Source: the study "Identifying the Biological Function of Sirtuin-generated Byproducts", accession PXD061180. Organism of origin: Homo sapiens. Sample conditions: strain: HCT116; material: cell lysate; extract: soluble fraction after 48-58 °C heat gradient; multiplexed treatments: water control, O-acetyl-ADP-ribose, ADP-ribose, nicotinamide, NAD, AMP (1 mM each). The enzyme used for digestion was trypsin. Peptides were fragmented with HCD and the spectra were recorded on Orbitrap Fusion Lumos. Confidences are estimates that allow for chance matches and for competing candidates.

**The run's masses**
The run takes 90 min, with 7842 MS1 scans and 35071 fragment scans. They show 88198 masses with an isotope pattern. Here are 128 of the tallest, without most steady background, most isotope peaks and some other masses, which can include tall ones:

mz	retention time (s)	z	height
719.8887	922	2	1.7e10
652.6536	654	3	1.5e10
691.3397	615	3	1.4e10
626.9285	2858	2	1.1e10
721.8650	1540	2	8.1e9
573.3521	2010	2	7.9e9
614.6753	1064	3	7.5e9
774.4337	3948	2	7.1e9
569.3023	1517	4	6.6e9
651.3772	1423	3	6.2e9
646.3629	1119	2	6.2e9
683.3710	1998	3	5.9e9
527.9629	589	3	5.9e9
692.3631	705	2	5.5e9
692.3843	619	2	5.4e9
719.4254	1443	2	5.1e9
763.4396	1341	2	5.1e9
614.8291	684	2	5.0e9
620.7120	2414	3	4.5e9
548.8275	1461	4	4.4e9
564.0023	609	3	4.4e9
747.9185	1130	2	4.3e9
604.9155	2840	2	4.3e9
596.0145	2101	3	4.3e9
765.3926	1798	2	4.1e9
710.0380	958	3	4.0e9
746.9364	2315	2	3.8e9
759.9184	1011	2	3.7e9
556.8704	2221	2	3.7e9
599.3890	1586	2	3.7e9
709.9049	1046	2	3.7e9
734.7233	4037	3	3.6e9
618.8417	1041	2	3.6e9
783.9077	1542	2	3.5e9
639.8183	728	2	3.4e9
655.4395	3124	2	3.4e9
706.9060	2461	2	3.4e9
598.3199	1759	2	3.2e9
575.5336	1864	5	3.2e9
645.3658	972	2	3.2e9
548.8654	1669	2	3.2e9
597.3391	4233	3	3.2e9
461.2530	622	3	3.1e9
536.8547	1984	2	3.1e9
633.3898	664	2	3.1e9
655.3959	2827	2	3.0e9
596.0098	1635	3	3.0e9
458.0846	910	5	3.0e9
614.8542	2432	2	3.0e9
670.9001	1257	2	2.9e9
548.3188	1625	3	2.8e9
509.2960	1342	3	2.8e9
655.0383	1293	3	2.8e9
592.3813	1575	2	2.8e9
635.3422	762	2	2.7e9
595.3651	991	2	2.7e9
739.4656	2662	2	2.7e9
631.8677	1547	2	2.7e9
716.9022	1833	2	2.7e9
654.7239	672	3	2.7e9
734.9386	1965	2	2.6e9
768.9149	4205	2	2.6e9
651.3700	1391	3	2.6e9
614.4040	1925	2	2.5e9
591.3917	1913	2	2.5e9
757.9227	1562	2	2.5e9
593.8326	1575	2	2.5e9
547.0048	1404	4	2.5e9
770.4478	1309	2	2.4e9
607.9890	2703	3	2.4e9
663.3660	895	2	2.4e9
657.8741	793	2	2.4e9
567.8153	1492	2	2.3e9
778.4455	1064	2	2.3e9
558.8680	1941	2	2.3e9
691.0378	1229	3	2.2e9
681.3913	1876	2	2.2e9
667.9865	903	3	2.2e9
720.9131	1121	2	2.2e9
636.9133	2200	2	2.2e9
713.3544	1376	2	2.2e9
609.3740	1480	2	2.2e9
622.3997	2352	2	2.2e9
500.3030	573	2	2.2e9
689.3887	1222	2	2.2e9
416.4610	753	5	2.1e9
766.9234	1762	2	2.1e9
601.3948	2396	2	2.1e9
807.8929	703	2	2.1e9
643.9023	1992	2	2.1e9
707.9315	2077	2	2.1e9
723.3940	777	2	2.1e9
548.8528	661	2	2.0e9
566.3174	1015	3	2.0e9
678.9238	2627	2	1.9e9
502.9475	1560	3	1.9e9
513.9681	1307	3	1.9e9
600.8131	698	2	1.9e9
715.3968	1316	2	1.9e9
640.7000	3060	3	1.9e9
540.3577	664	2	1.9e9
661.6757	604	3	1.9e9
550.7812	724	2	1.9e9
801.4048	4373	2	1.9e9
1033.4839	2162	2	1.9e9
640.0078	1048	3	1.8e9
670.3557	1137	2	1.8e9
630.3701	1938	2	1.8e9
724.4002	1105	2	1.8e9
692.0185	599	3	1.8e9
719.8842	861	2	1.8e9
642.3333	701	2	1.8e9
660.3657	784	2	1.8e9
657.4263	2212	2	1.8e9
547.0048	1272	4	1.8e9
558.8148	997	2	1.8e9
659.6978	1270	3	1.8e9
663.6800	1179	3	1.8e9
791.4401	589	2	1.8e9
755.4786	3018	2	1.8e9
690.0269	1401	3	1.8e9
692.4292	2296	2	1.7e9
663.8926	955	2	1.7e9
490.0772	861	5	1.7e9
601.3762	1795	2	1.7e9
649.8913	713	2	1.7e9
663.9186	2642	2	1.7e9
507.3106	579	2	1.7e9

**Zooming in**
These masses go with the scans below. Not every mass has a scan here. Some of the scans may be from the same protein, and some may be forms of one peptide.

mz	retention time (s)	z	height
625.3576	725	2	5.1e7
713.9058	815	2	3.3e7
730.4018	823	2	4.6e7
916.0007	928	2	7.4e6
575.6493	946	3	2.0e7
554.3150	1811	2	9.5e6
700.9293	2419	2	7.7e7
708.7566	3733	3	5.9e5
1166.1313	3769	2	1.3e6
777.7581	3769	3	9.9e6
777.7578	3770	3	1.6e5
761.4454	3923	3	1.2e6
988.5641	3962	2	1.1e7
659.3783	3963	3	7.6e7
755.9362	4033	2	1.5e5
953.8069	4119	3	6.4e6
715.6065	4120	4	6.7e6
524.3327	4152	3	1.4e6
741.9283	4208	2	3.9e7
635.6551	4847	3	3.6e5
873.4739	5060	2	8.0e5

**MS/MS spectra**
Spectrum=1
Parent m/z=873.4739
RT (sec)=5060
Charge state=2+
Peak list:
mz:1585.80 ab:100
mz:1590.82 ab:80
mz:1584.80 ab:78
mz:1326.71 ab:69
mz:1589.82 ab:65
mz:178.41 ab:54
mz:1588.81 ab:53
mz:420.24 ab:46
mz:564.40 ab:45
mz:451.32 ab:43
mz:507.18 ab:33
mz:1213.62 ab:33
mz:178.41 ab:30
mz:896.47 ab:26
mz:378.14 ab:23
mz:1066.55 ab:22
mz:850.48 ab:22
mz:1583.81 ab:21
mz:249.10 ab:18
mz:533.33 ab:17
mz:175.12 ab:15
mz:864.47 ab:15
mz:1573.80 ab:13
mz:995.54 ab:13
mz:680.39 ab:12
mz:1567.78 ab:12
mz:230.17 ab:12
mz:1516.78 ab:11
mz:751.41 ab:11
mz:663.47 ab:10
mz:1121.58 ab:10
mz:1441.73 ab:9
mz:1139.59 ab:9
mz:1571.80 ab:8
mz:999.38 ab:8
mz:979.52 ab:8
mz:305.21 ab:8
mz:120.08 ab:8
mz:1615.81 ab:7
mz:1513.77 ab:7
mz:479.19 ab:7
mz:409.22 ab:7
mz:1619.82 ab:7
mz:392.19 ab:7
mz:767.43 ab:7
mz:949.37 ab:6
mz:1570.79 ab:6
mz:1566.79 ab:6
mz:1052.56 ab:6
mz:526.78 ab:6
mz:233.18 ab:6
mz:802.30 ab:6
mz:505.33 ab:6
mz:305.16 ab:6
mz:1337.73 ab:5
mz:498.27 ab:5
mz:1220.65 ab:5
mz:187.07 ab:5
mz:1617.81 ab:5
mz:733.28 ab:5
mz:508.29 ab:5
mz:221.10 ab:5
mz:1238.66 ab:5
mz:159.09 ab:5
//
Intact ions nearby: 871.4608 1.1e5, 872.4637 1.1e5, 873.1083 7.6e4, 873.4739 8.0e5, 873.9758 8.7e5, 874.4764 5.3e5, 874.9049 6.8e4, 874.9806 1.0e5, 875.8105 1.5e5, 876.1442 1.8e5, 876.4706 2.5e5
Top candidate: [+304.2071]-DIFSEVGSVVSFR, almost certain, 99%
Marked peaks:
120.08 → F immonium
175.12 → y1+
305.16 → y2-NH3+
305.21 → tag ion
392.19 → y3-NH3+
409.22 → y3+
420.24 → b1+
505.33 → a2+
508.29 → y4+
533.33 → b2+
680.39 → b3+
751.41 → y7+
767.43 → b4+
850.48 → y8+
864.47 → precursor-H2O++
896.47 → b5+
979.52 → y9+
995.54 → b6+
1052.56 → b7+
1066.55 → y10+
1121.58 → b8-H2O+
1139.59 → b8+
1213.62 → y11+
1220.65 → b9-H2O+
1238.66 → b9+
1326.71 → y12+
1337.73 → b10+

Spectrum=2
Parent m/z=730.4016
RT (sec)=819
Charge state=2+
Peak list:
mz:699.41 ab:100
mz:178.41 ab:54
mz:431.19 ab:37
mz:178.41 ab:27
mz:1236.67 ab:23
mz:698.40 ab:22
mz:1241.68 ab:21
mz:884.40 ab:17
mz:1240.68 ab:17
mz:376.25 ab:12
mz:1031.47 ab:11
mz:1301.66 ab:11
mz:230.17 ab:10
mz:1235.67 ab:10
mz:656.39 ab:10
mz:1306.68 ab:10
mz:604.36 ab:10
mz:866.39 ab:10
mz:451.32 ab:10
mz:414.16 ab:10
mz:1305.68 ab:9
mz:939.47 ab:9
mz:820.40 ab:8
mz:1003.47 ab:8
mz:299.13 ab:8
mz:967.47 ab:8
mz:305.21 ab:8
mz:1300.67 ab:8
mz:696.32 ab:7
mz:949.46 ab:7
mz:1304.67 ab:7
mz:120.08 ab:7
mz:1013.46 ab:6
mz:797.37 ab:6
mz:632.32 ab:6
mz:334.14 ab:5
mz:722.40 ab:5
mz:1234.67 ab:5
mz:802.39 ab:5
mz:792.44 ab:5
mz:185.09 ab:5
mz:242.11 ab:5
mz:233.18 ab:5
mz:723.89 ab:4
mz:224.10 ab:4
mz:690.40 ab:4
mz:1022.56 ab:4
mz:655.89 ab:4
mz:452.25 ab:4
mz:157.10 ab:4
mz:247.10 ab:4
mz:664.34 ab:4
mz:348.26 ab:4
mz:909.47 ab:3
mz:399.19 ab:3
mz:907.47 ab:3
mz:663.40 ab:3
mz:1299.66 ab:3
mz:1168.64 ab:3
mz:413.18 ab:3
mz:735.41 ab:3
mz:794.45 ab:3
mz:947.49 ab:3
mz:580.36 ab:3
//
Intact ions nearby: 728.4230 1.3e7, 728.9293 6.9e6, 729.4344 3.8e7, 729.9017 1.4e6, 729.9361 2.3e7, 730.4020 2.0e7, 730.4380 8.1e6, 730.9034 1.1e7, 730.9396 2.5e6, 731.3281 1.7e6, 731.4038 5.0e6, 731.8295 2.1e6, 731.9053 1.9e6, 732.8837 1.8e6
Top candidate: [+304.2071]-ALDEM[+15.9949]EK[+304.2071], less likely, 30%; alternatively none of these, more likely than not, 70%
Marked peaks:
305.21 → tag ion
348.26 → a1+
376.25 → b1+
451.32 → y1+
580.36 → y2+
604.36 → b3+
663.40 → y3-CH4SO+
698.40 → precursor-CH4SO++
792.44 → y4-CH4SO+
907.47 → y5-CH4SO+

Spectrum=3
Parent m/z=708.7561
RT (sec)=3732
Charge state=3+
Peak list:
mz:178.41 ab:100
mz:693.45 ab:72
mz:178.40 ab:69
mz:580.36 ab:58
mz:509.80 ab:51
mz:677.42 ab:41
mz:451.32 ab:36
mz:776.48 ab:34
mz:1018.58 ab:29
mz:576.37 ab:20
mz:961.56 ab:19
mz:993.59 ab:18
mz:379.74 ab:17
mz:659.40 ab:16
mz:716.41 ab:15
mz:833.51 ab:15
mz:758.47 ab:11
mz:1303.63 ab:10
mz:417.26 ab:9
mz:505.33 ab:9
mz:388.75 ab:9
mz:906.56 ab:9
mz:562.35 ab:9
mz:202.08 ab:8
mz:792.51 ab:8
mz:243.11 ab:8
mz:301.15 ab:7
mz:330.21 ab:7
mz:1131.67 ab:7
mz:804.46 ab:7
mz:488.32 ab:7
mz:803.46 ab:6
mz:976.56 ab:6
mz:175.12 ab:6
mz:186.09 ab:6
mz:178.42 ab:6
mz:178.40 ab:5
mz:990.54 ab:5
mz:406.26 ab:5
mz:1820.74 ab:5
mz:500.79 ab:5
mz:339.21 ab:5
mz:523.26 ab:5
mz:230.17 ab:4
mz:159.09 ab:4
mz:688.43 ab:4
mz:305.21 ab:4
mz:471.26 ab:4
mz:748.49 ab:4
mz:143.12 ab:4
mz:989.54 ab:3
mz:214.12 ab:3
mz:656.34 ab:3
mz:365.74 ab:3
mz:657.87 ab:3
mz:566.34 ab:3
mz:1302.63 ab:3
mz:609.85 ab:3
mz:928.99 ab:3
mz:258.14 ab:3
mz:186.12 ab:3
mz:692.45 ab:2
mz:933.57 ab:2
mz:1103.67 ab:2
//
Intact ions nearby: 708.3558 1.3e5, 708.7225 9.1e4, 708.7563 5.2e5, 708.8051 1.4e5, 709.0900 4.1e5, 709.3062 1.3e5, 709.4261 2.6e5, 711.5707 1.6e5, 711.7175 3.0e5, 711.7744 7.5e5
Top candidate: [+304.2071]-TVATVGQGISNVIEK[+304.2071], almost certain, 99%
Marked peaks:
186.09 → GQ internal
186.12 → NV-CO internal
202.08 → SN internal
214.12 → NV internal
243.11 → GQG internal
258.14 → TVG internal
301.15 → SNV internal
305.21 → tag ion
406.26 → b1+
451.32 → y1+
505.33 → b2+
562.35 → y2-H2O+
576.37 → b3+
580.36 → y2+
659.40 → b4-H2O+
677.42 → b4+
693.45 → y3+
748.49 → a5+
758.47 → b5-H2O+
776.48 → b5+
792.51 → y4+
833.51 → b6+
906.56 → y5+
933.57 → a7+
961.56 → b7+
976.56 → y6-NH3+
993.59 → y6+
1018.58 → b8+
1103.67 → a9+
1131.67 → b9+

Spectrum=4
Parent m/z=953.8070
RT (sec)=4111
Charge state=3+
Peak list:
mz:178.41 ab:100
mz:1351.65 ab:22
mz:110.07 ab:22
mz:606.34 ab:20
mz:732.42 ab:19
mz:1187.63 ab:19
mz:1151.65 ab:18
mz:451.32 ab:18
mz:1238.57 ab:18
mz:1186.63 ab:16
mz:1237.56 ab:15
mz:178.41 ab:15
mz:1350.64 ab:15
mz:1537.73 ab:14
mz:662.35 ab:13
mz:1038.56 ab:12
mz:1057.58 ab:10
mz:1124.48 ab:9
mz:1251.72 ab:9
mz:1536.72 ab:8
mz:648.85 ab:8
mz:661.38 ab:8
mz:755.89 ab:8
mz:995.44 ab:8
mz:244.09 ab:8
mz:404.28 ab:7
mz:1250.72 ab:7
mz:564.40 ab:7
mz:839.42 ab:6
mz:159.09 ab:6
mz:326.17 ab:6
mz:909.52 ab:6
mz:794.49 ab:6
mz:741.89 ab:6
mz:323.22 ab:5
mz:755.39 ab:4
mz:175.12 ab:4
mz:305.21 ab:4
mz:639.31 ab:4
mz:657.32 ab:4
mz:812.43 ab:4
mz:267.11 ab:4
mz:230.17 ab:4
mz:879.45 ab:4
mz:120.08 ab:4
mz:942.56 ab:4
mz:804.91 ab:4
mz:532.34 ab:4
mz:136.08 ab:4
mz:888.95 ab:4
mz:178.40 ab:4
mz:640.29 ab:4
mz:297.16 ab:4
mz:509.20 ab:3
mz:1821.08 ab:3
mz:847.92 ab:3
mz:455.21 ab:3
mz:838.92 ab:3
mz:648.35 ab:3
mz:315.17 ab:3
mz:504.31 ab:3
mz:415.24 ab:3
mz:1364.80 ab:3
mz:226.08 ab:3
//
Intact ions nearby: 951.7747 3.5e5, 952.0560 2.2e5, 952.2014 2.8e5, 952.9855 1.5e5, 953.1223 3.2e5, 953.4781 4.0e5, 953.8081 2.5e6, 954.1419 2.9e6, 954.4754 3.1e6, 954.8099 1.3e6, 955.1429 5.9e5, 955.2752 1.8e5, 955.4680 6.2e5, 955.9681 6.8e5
Top candidate: [+304.2071]-VQEAPIDEHWIIEC[+57.0215]NDGVFQR, almost certain, 99%
Marked peaks:
110.07 → H immonium
120.08 → F immonium
159.09 → W immonium
175.12 → y1+
305.21 → tag ion
326.17 → PID internal
404.28 → b1+
455.21 → PIDE internal
532.34 → b2+
606.34 → y5+
661.38 → b3+
662.35 → b9++
732.42 → b4+
755.39 → b10++
755.89 → b10++ isotope
942.56 → b6+
995.44 → y8+
1057.58 → b7+
1124.48 → y9+
1186.63 → b8+
1187.63 → b8+ isotope
1237.56 → y10+
1238.57 → y10+ isotope
1350.64 → y11+
1351.65 → y11+ isotope
1536.72 → y12+
1537.73 → y12+ isotope

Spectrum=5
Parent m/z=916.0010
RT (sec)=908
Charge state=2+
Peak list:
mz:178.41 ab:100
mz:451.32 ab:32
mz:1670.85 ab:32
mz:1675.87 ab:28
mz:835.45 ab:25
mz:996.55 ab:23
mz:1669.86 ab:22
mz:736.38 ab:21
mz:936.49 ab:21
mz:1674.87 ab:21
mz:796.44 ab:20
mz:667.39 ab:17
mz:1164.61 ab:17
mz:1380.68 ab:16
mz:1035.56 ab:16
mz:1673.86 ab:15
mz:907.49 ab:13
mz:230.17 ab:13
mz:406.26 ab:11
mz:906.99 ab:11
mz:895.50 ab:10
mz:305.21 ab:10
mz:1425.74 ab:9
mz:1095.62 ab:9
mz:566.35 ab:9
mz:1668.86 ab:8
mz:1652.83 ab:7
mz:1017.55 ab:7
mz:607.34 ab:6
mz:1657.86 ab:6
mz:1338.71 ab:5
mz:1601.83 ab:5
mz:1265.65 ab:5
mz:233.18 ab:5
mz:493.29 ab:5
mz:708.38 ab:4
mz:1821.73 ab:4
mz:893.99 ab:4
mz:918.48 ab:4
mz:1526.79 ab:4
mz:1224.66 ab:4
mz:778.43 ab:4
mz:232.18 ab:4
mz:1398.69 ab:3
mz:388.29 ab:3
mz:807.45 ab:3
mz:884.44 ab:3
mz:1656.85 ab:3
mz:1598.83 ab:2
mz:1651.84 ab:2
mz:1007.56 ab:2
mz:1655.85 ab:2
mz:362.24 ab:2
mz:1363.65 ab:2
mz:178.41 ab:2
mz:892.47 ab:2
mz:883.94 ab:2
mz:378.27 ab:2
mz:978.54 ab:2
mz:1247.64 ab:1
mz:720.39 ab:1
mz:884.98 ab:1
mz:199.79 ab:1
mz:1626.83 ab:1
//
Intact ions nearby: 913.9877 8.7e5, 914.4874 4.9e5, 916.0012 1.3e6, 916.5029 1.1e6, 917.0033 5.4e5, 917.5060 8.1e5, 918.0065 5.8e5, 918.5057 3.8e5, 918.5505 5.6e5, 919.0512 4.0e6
Top candidate: [+304.2071]-TSNEVTVETDK[+304.2071], almost certain, 99%
Marked peaks:
305.21 → tag ion
378.27 → a1+
406.26 → b1+
451.32 → y1+
493.29 → b2+
566.35 → y2+
607.34 → b3+
667.39 → y3+
708.38 → a4+
736.38 → b4+
778.43 → y4-H2O+
796.44 → y4+
807.45 → a5+
835.45 → b5+
895.50 → y5+
906.99 → precursor-H2O++
907.49 → precursor-NH3++
918.48 → b6-H2O+
936.49 → b6+
978.54 → y6-H2O+
996.55 → y6+
1007.56 → a7+
1017.55 → b7-H2O+
1035.56 → b7+
1095.62 → y7+
1164.61 → b8+
1224.66 → y8+
1247.64 → b9-H2O+
1265.65 → b9+
1338.71 → y9+
1363.65 → b10-NH3+
1380.68 → b10+
1425.74 → y10+

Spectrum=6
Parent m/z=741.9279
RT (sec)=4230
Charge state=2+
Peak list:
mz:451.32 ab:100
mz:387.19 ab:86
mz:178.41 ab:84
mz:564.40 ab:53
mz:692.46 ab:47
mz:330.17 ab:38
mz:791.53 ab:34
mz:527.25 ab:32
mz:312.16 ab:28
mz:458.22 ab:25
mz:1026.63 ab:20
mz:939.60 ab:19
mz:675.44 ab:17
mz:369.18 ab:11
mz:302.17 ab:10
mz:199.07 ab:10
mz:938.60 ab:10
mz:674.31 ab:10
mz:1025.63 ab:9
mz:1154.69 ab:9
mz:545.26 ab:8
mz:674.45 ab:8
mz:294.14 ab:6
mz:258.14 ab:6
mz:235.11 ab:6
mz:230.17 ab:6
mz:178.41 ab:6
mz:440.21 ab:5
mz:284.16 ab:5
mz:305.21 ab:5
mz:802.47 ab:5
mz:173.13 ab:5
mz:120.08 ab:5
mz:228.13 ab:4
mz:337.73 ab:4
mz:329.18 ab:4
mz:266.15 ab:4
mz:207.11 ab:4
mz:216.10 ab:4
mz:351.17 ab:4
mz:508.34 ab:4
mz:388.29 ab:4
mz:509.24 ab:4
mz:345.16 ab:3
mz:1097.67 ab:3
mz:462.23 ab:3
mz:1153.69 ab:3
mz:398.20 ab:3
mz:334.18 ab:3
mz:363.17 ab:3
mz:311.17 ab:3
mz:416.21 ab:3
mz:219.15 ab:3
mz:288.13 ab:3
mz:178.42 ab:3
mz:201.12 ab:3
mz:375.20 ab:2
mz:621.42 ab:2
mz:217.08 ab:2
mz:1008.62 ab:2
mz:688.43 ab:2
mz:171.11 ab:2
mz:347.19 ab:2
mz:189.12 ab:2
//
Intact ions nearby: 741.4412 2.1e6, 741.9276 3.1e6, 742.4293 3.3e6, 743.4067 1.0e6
Top candidate: [+42.0106]-SSLGASFVQIK[+304.2071], almost certain, 99%
Marked peaks:
120.08 → F immonium
171.11 → LG internal
173.13 → SL-CO internal
199.07 → b2-H2O+
201.12 → SL internal
207.11 → SF-CO internal
216.10 → GAS internal
217.08 → b2+
228.13 → VQ internal
235.11 → SF internal
258.14 → SLG internal
302.17 → a3+
305.21 → tag ion
312.16 → b3-H2O+
329.18 → SLGA internal
330.17 → b3+
334.18 → SFV internal
363.17 → GASF internal
369.18 → b4-H2O+
375.20 → FVQ internal
387.19 → b4+
440.21 → b5-H2O+
451.32 → y1+
458.22 → b5+
462.23 → SFVQ internal
527.25 → b6-H2O+
545.26 → b6+
564.40 → y2+
674.31 → b7-H2O+
674.45 → y3-H2O+
675.44 → y3-NH3+
692.46 → y3+
791.53 → y4+
938.60 → y5+
1025.63 → y6+
1153.69 → y8+

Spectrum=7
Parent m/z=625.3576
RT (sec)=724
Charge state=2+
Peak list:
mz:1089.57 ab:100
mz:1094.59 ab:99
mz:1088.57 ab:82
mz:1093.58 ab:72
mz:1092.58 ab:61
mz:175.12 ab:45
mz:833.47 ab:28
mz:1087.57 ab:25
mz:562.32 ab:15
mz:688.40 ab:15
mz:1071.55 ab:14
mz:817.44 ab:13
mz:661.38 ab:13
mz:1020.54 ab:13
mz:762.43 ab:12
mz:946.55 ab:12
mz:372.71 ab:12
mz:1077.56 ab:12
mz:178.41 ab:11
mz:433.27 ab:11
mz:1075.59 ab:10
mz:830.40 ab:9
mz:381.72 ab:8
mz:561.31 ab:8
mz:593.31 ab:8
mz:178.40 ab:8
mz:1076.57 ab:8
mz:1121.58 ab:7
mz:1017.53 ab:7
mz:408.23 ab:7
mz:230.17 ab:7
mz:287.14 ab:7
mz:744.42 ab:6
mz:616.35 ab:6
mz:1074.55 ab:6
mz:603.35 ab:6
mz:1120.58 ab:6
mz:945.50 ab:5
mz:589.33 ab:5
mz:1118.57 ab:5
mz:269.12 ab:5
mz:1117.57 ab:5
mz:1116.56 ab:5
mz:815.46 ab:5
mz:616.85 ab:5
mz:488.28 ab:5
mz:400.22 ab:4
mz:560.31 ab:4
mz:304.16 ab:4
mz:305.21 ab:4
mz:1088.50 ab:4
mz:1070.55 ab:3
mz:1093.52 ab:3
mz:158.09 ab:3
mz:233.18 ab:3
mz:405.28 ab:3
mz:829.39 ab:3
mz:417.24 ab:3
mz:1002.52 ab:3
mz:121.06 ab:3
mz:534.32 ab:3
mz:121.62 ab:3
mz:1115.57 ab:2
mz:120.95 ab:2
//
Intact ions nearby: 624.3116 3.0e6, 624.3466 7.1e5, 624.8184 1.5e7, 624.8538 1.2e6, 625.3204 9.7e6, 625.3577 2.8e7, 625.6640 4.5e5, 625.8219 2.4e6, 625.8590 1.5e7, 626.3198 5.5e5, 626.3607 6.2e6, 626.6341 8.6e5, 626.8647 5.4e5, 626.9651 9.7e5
Top candidate: [+304.2071]-QEVTAIER, almost certain, 99%
Marked peaks:
158.09 → y1-NH3+
175.12 → y1+
287.14 → y2-NH3+
304.16 → y2+
305.21 → tag ion
400.22 → y3-NH3+
405.28 → a1+
417.24 → y3+
433.27 → b1+
488.28 → y4+
534.32 → a2+
562.32 → b2+
589.33 → y5+
616.35 → precursor-H2O++
616.85 → precursor-NH3++
661.38 → b3+
688.40 → y6+
744.42 → b4-H2O+
762.43 → b4+
815.46 → b5-H2O+
817.44 → y7+
833.47 → b5+
946.55 → b6+
1075.59 → b7+

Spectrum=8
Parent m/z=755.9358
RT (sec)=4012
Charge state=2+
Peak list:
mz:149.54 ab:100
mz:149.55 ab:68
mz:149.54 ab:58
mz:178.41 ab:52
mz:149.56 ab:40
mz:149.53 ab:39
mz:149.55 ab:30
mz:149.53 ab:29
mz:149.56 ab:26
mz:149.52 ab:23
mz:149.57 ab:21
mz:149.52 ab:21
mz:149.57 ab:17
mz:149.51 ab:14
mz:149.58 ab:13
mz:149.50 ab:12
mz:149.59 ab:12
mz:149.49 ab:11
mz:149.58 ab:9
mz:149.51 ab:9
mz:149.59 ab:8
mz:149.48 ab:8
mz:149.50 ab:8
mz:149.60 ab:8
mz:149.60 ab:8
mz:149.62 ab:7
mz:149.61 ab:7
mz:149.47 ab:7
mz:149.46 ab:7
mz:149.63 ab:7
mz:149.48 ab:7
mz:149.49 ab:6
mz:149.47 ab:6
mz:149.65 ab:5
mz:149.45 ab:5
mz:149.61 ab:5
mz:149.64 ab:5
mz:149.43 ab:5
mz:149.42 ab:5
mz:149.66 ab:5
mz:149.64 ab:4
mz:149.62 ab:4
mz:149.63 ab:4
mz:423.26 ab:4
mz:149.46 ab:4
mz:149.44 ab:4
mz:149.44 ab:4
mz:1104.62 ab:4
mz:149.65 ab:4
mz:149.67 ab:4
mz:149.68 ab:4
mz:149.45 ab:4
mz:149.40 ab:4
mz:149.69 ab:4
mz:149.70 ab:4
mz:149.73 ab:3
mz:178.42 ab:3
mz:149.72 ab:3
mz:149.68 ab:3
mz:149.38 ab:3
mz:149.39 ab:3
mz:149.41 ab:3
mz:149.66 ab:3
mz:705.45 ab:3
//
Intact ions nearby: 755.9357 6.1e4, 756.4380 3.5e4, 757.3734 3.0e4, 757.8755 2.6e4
Top candidate: [+304.2071]-SILSSASATVATV, about even, 50%; alternatively none of these, about even, 50%
Marked peaks:
705.45 → b4+
1104.62 → b9-H2O+

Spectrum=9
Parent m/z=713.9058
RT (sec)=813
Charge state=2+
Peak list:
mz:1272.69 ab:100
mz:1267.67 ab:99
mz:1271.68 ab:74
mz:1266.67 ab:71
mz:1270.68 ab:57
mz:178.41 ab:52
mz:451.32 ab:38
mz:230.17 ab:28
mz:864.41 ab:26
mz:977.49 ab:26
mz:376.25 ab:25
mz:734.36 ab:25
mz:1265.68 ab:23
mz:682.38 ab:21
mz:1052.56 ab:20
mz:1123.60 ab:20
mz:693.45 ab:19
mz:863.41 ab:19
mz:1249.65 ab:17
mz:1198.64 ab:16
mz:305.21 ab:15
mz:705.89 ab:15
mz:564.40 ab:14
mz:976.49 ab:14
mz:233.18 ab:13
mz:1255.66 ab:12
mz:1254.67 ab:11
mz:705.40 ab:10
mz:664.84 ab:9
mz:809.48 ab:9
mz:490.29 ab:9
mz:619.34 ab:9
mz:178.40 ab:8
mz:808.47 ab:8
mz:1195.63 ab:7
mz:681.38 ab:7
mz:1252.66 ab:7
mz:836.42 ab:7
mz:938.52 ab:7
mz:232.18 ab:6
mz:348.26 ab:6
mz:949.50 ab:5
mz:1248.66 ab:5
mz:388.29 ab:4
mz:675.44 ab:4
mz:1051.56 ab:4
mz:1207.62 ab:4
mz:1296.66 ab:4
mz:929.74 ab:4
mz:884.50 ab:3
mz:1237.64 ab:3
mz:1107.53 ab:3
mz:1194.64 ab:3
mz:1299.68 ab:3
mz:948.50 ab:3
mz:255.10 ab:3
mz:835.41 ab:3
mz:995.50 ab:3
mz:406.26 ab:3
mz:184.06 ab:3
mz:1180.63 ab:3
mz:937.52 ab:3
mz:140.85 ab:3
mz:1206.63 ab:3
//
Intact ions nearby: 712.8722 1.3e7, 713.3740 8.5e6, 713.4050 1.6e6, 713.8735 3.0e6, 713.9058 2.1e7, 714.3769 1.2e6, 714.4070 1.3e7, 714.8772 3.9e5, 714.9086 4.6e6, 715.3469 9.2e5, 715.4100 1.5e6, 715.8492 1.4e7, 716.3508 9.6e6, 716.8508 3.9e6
Top candidate: [+304.2071]-ANEDELK[+304.2071], highly likely, 95%; alternatively [+304.2071]-ANEDEIK[+304.2071], less likely, 5%
Leucine and isoleucine cannot be told apart here.
Marked peaks (top candidate):
305.21 → tag ion
348.26 → a1+
376.25 → b1+
451.32 → y1+
490.29 → b2+
564.40 → y2+
619.34 → b3+
675.44 → y3-H2O+
693.45 → y3+
734.36 → b4+
808.47 → y4+
835.41 → a5+
863.41 → b5+
937.52 → y5+
948.50 → a6+
976.49 → b6+
1051.56 → y6+

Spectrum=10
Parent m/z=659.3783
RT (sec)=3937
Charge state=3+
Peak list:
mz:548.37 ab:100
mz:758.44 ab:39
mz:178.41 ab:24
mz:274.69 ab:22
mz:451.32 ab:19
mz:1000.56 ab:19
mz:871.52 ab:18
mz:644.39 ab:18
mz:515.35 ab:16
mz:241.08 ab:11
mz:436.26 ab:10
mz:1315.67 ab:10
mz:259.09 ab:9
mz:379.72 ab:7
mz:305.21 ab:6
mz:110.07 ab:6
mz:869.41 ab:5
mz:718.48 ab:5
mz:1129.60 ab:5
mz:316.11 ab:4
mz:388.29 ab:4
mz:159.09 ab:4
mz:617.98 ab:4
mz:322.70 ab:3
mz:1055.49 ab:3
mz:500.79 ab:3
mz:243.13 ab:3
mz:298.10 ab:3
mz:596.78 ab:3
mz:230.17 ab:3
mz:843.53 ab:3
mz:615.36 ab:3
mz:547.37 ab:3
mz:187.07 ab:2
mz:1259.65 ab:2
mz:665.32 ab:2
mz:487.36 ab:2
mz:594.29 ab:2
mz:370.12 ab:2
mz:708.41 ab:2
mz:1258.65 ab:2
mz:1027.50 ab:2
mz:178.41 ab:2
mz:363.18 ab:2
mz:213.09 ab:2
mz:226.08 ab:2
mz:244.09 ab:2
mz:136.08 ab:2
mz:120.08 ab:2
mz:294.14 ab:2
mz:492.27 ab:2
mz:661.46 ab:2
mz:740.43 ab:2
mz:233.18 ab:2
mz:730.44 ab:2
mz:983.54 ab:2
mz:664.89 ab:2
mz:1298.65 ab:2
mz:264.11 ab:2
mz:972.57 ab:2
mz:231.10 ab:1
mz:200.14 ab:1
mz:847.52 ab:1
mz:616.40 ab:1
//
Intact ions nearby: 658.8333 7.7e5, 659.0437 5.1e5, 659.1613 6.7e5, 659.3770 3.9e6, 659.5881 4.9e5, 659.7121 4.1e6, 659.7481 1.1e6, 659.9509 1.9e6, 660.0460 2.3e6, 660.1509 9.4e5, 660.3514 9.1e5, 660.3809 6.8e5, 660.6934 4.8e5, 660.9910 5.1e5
Top candidate: [+304.2071]-PLENLEEEGLPK[+304.2071], almost certain, 99%
Marked peaks:
187.07 → EG internal
226.08 → EN-H2O internal
231.10 → EE-CO internal
241.08 → EE-H2O internal
243.13 → LE internal
244.09 → EN internal
259.09 → EE internal
274.69 → y2++
298.10 → EEG-H2O internal
305.21 → tag ion
316.11 → EEG internal
451.32 → y1+
487.36 → a2+
515.35 → b2+
548.37 → y2+
616.40 → a3+
644.39 → b3+
661.46 → y3+
718.48 → y4+
730.44 → a4+
740.43 → b4-H2O+
758.44 → b4+
843.53 → a5+
847.52 → y5+
871.52 → b5+
972.57 → a6+
983.54 → b6-NH3+
1000.56 → b6+
1129.60 → b7+
1258.65 → b8+
1259.65 → b8+ isotope
1298.65 → b9-NH3+
1315.67 → b9+

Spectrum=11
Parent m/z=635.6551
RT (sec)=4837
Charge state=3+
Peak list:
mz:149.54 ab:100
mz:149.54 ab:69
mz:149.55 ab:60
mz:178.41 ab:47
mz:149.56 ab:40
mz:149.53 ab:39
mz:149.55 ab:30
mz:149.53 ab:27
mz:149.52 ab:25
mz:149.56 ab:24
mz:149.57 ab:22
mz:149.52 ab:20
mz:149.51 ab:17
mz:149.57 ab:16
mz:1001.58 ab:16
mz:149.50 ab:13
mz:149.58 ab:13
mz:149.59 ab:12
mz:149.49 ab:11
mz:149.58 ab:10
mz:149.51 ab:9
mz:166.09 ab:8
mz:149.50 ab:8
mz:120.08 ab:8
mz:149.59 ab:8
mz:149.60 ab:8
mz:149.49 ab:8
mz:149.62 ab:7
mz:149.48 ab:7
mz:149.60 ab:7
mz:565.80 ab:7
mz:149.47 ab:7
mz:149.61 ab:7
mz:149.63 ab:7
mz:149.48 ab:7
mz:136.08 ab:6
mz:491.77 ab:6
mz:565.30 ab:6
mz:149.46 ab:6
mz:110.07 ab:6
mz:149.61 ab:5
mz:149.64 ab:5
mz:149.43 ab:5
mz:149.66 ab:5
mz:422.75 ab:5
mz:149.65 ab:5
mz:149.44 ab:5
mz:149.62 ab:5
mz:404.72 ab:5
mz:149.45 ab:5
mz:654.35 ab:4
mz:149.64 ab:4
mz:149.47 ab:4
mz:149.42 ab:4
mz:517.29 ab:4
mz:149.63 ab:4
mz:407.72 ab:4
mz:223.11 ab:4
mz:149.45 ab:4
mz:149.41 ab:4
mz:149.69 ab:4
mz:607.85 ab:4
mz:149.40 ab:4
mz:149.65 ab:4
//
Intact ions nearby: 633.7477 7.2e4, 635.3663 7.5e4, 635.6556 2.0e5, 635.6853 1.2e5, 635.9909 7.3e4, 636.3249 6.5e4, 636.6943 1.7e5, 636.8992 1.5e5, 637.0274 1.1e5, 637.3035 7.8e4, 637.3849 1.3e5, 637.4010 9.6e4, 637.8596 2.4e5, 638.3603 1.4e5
Top candidate: none found

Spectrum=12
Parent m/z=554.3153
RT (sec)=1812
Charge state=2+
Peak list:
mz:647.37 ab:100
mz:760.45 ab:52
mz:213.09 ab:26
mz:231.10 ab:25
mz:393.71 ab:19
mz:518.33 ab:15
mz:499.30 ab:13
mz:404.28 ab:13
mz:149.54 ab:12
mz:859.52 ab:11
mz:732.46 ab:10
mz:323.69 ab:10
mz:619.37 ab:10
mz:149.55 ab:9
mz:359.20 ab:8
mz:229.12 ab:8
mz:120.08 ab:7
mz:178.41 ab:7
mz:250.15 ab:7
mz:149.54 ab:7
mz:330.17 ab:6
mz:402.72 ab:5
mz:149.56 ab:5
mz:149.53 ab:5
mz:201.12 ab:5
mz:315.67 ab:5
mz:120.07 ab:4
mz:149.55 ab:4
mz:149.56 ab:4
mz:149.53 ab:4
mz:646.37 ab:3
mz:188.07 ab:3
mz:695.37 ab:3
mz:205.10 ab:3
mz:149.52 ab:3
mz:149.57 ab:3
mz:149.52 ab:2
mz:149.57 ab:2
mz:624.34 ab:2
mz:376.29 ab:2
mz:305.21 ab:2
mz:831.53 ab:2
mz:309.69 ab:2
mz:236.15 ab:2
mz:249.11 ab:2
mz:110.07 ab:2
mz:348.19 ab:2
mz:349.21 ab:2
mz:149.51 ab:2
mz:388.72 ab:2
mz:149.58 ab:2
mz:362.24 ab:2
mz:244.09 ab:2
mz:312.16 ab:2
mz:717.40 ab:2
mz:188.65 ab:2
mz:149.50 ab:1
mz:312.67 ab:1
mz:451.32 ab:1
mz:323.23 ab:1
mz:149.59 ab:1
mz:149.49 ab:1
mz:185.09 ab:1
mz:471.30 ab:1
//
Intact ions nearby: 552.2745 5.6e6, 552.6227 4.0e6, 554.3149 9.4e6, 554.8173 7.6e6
Top candidate: [+304.2071]-VNEIVET, almost certain, 98%
Marked peaks:
120.07 → y1+
201.12 → VE-CO internal
229.12 → VE internal
231.10 → y2-H2O+
244.09 → NE internal
249.11 → y2+
305.21 → tag ion
330.17 → y3-H2O+
376.29 → a1+
404.28 → b1+
518.33 → b2+
619.37 → a3+
647.37 → b3+
732.46 → a4+
760.45 → b4+
831.53 → a5+
859.52 → b5+

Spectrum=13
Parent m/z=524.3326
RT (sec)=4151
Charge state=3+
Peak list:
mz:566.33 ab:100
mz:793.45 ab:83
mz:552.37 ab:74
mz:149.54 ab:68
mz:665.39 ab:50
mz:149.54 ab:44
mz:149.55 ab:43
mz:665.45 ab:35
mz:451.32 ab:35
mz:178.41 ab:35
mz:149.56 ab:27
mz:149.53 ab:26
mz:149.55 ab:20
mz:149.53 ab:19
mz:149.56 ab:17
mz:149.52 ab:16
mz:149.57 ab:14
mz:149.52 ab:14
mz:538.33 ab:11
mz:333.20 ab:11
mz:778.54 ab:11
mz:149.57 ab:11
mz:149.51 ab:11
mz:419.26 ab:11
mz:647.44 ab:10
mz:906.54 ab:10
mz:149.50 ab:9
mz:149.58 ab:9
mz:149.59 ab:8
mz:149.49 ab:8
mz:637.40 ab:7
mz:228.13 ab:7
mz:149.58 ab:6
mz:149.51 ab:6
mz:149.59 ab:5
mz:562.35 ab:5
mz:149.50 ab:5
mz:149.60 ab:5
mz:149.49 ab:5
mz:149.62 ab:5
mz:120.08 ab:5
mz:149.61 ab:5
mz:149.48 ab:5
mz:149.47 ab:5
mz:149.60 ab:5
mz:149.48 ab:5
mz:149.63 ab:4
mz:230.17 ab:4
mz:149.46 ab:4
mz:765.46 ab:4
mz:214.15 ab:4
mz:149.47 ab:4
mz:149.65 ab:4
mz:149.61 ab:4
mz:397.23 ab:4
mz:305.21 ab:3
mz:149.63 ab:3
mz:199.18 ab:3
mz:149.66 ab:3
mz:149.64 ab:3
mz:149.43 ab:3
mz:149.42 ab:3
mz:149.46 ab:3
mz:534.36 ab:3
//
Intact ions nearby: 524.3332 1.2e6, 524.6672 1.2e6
Top candidate: [+304.2071]-GGFVQILTK[+304.2071], almost certain, 99%
Marked peaks:
120.08 → F immonium
228.13 → VQ internal
305.21 → tag ion
419.26 → b2+
451.32 → y1+
534.36 → y2-H2O+
538.33 → a3+
552.37 → y2+
566.33 → b3+
637.40 → a4+
647.44 → y3-H2O+
665.39 → b4+
665.45 → y3+
765.46 → a5+
778.54 → y4+
793.45 → b5+
906.54 → b6+

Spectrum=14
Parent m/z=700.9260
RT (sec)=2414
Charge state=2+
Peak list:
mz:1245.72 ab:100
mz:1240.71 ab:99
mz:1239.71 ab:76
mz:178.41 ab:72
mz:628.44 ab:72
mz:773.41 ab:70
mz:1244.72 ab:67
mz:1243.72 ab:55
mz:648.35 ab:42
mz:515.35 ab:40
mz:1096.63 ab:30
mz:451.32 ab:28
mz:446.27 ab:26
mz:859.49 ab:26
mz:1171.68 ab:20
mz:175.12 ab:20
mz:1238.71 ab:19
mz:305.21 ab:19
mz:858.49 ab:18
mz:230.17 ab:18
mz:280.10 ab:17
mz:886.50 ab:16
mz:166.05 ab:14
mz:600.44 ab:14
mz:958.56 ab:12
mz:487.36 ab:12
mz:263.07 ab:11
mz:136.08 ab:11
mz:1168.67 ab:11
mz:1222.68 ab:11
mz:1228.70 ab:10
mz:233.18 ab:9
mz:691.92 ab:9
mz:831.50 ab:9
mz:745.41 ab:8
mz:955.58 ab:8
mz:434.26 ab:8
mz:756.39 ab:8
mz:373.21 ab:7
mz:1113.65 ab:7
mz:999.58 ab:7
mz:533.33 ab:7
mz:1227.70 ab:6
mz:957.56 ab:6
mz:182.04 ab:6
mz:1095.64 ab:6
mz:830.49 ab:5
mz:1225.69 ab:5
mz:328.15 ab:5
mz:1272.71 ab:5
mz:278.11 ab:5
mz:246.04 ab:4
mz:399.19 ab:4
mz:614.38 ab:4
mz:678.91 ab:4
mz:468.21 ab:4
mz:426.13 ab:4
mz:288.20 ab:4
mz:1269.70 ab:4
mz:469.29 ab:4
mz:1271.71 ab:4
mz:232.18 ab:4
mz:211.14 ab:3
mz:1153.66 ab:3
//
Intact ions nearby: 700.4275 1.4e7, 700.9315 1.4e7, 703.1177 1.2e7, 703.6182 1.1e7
Top candidate: [+304.2071]-PLIPTEASIR, almost certain, 99%
Marked peaks:
175.12 → y1+
288.20 → y2+
305.21 → tag ion
328.15 → PTE internal
399.19 → PTEA internal
446.27 → y4+
487.36 → a2+
515.35 → b2+
600.44 → a3+
628.44 → b3+
691.92 → precursor-H2O++
756.39 → y7-NH3+
773.41 → y7+
886.50 → y8+
955.58 → b6+
999.58 → y9+
1095.64 → b8-H2O+
1113.65 → b8+

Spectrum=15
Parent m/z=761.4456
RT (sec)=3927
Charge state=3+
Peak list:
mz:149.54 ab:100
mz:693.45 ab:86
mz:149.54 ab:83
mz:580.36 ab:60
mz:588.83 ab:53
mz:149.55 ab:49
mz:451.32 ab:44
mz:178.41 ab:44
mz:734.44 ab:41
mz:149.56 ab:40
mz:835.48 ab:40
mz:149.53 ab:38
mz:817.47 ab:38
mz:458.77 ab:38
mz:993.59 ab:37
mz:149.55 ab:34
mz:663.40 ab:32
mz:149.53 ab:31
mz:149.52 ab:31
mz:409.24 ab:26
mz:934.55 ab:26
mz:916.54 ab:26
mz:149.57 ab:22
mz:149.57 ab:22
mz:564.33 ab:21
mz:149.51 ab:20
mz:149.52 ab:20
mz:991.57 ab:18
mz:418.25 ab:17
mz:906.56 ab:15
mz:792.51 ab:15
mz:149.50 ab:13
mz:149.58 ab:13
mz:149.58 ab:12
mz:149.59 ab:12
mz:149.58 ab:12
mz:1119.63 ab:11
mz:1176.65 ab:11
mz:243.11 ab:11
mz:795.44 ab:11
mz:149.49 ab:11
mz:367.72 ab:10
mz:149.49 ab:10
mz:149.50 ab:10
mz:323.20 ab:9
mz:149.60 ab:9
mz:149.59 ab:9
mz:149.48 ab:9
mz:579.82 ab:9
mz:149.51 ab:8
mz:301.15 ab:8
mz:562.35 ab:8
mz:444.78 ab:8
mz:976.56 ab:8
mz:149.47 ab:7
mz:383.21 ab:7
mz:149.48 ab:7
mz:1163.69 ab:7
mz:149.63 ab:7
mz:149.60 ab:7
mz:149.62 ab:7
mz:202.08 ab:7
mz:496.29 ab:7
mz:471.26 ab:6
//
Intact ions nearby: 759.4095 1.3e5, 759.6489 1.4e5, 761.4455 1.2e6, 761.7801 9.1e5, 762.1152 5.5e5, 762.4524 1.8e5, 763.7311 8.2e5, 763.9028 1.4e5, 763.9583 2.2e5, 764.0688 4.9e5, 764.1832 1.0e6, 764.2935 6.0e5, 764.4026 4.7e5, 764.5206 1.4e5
Against scan 3, this peptide measures about 158.07 Da heavier. Recurring here: scan 3's y1+, y2+, y3+, y4+, y5+ and y6+. Shifted by that mass: that scan's b1+ to 564.33 (b3+ here), b2+ to 663.40 (b4+ here), b3+ to 734.44 (b5+ here), b4+ to 835.48 (b6+ here), b5+ to 934.55 (b7+ here).
Top candidate: [+304.2071]-SATVATVGQGISNVIEK[+304.2071], almost certain, 99%
Marked peaks:
243.11 → GQG internal
301.15 → SNV internal
444.78 → y5-H2O++
451.32 → y1+
562.35 → y2-H2O+
564.33 → b3+
580.36 → y2+
663.40 → b4+
693.45 → y3+
734.44 → b5+
792.51 → y4+
817.47 → b6-H2O+
835.48 → b6+
906.56 → y5+
916.54 → b7-H2O+
934.55 → b7+
976.56 → y6-NH3+
991.57 → b8+
993.59 → y6+
1119.63 → b9+
1163.69 → y8+
1176.65 → b10+

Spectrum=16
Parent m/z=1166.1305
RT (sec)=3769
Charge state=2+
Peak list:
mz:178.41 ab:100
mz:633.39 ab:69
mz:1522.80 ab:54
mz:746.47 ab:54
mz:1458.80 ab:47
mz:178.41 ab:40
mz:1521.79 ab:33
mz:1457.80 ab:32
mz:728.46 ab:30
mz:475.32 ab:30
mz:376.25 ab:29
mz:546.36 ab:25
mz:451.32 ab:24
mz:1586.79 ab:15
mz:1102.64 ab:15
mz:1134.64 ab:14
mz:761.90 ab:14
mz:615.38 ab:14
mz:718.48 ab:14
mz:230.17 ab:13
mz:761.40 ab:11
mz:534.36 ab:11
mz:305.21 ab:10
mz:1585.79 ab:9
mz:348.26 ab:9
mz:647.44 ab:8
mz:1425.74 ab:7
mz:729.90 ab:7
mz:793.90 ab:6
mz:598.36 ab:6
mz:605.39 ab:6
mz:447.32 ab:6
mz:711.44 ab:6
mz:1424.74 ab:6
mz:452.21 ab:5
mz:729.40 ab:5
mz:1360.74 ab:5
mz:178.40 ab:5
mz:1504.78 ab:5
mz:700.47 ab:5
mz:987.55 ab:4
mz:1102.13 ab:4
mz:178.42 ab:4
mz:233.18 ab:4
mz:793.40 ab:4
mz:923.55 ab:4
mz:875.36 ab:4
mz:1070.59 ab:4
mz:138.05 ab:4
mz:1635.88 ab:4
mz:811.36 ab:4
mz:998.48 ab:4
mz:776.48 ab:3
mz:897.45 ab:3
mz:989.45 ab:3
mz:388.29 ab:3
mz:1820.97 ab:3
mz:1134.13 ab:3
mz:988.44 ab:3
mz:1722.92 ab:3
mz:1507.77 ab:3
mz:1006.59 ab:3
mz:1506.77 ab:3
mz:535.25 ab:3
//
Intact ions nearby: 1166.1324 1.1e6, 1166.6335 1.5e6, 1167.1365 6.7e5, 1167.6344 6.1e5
Top candidate: [+304.2071]-AVASLPPEQM[+15.9949]FELM[+15.9949]K[+304.2071], almost certain, 99%
Marked peaks:
305.21 → tag ion
348.26 → a1+
376.25 → b1+
447.32 → a2+
451.32 → y1+
452.21 → PPEQ internal
475.32 → b2+
534.36 → y2-CH4SO+
546.36 → b3+
598.36 → y2+
605.39 → a4+
615.38 → b4-H2O+
633.39 → b4+
647.44 → y3-CH4SO+
711.44 → y3+
718.48 → a5+
728.46 → b5-H2O+
746.47 → b5+
761.40 → y10-CH4SO++
761.90 → y10-CH4SO++ isotope
776.48 → y4-CH4SO+
793.40 → y10++
793.90 → y10++ isotope
923.55 → y5-CH4SO+
987.55 → y5+
1070.59 → y6-CH4SO+
1134.13 → precursor-CH4SO++
1424.74 → y9-CH4SO+
1425.74 → y9-CH4SO+ isotope
1521.79 → y10-CH4SO+
1522.80 → y10-CH4SO+ isotope
1585.79 → y10+
1586.79 → y10+ isotope

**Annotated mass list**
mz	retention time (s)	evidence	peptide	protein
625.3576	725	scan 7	[+304.2071]-QEVTAIER	FAM114A2
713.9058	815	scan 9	[+304.2071]-ANEDELK[+304.2071]	PSMD6 (or a close relative)
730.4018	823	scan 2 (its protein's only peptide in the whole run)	[+304.2071]-ALDEM[+15.9949]EK[+304.2071] (only a guess)	PSPC1, if the peptide is right (rests on one peptide)
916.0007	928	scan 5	[+304.2071]-TSNEVTVETDK[+304.2071]	FAM114A2
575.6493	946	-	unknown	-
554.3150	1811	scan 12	[+304.2071]-VNEIVET	PSMD6
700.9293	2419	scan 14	[+304.2071]-PLIPTEASIR	MSTO1
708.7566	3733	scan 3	[+304.2071]-TVATVGQGISNVIEK[+304.2071]	FAM114A2
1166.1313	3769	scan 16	[+304.2071]-AVASLPPEQM[+15.9949]FELM[+15.9949]K[+304.2071]	CSTF2T (or a close relative)
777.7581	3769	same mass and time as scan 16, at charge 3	[+304.2071]-AVASLPPEQM[+15.9949]FELM[+15.9949]K[+304.2071]	CSTF2T (or a close relative)
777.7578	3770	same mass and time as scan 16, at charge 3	[+304.2071]-AVASLPPEQM[+15.9949]FELM[+15.9949]K[+304.2071]	CSTF2T (or a close relative)
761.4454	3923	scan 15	[+304.2071]-SATVATVGQGISNVIEK[+304.2071]	FAM114A2
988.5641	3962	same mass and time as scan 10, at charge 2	[+304.2071]-PLENLEEEGLPK[+304.2071]	PSMD6
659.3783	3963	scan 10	[+304.2071]-PLENLEEEGLPK[+304.2071]	PSMD6
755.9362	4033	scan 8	[+304.2071]-SILSSASATVATV (only a guess)	FAM114A2, if the peptide is right
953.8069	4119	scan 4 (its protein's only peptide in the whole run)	[+304.2071]-VQEAPIDEHWIIEC[+57.0215]NDGVFQR	GAMT (rests on one peptide)
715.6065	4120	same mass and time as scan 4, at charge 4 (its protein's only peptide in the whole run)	[+304.2071]-VQEAPIDEHWIIEC[+57.0215]NDGVFQR	GAMT (rests on one peptide)
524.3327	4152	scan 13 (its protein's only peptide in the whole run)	[+304.2071]-GGFVQILTK[+304.2071]	ZNF407 (rests on one peptide)
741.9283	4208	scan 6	[+42.0106]-SSLGASFVQIK[+304.2071]	MAP3K20 (or a close relative)
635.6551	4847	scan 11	unknown	-
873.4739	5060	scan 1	[+304.2071]-DIFSEVGSVVSFR	CSTF2T

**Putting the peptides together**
- Scans 1 and 16: 2 peptides of Cleavage stimulation factor subunit 2 tau variant (CSTF2T, Q9H0L4). These scans cover residues 34-46 and 131-145 of its 616 residues. 1 of the peptides could also come from a close relative.
- Scans 3, 5, 7 and 15: 4 peptides of Protein FAM114A2 (FAM114A2, Q9NRY5). These scans cover residues 97-113, 223-233 and 406-413 of its 505 residues. Scan 8 may belong here too.
- Scans 9, 10 and 12: 3 peptides of 26S proteasome non-ATPase regulatory subunit 6 (PSMD6, Q15008). These scans cover residues 2-13, 76-82 and 350-356 of its 389 residues. 1 of the peptides could also come from a close relative.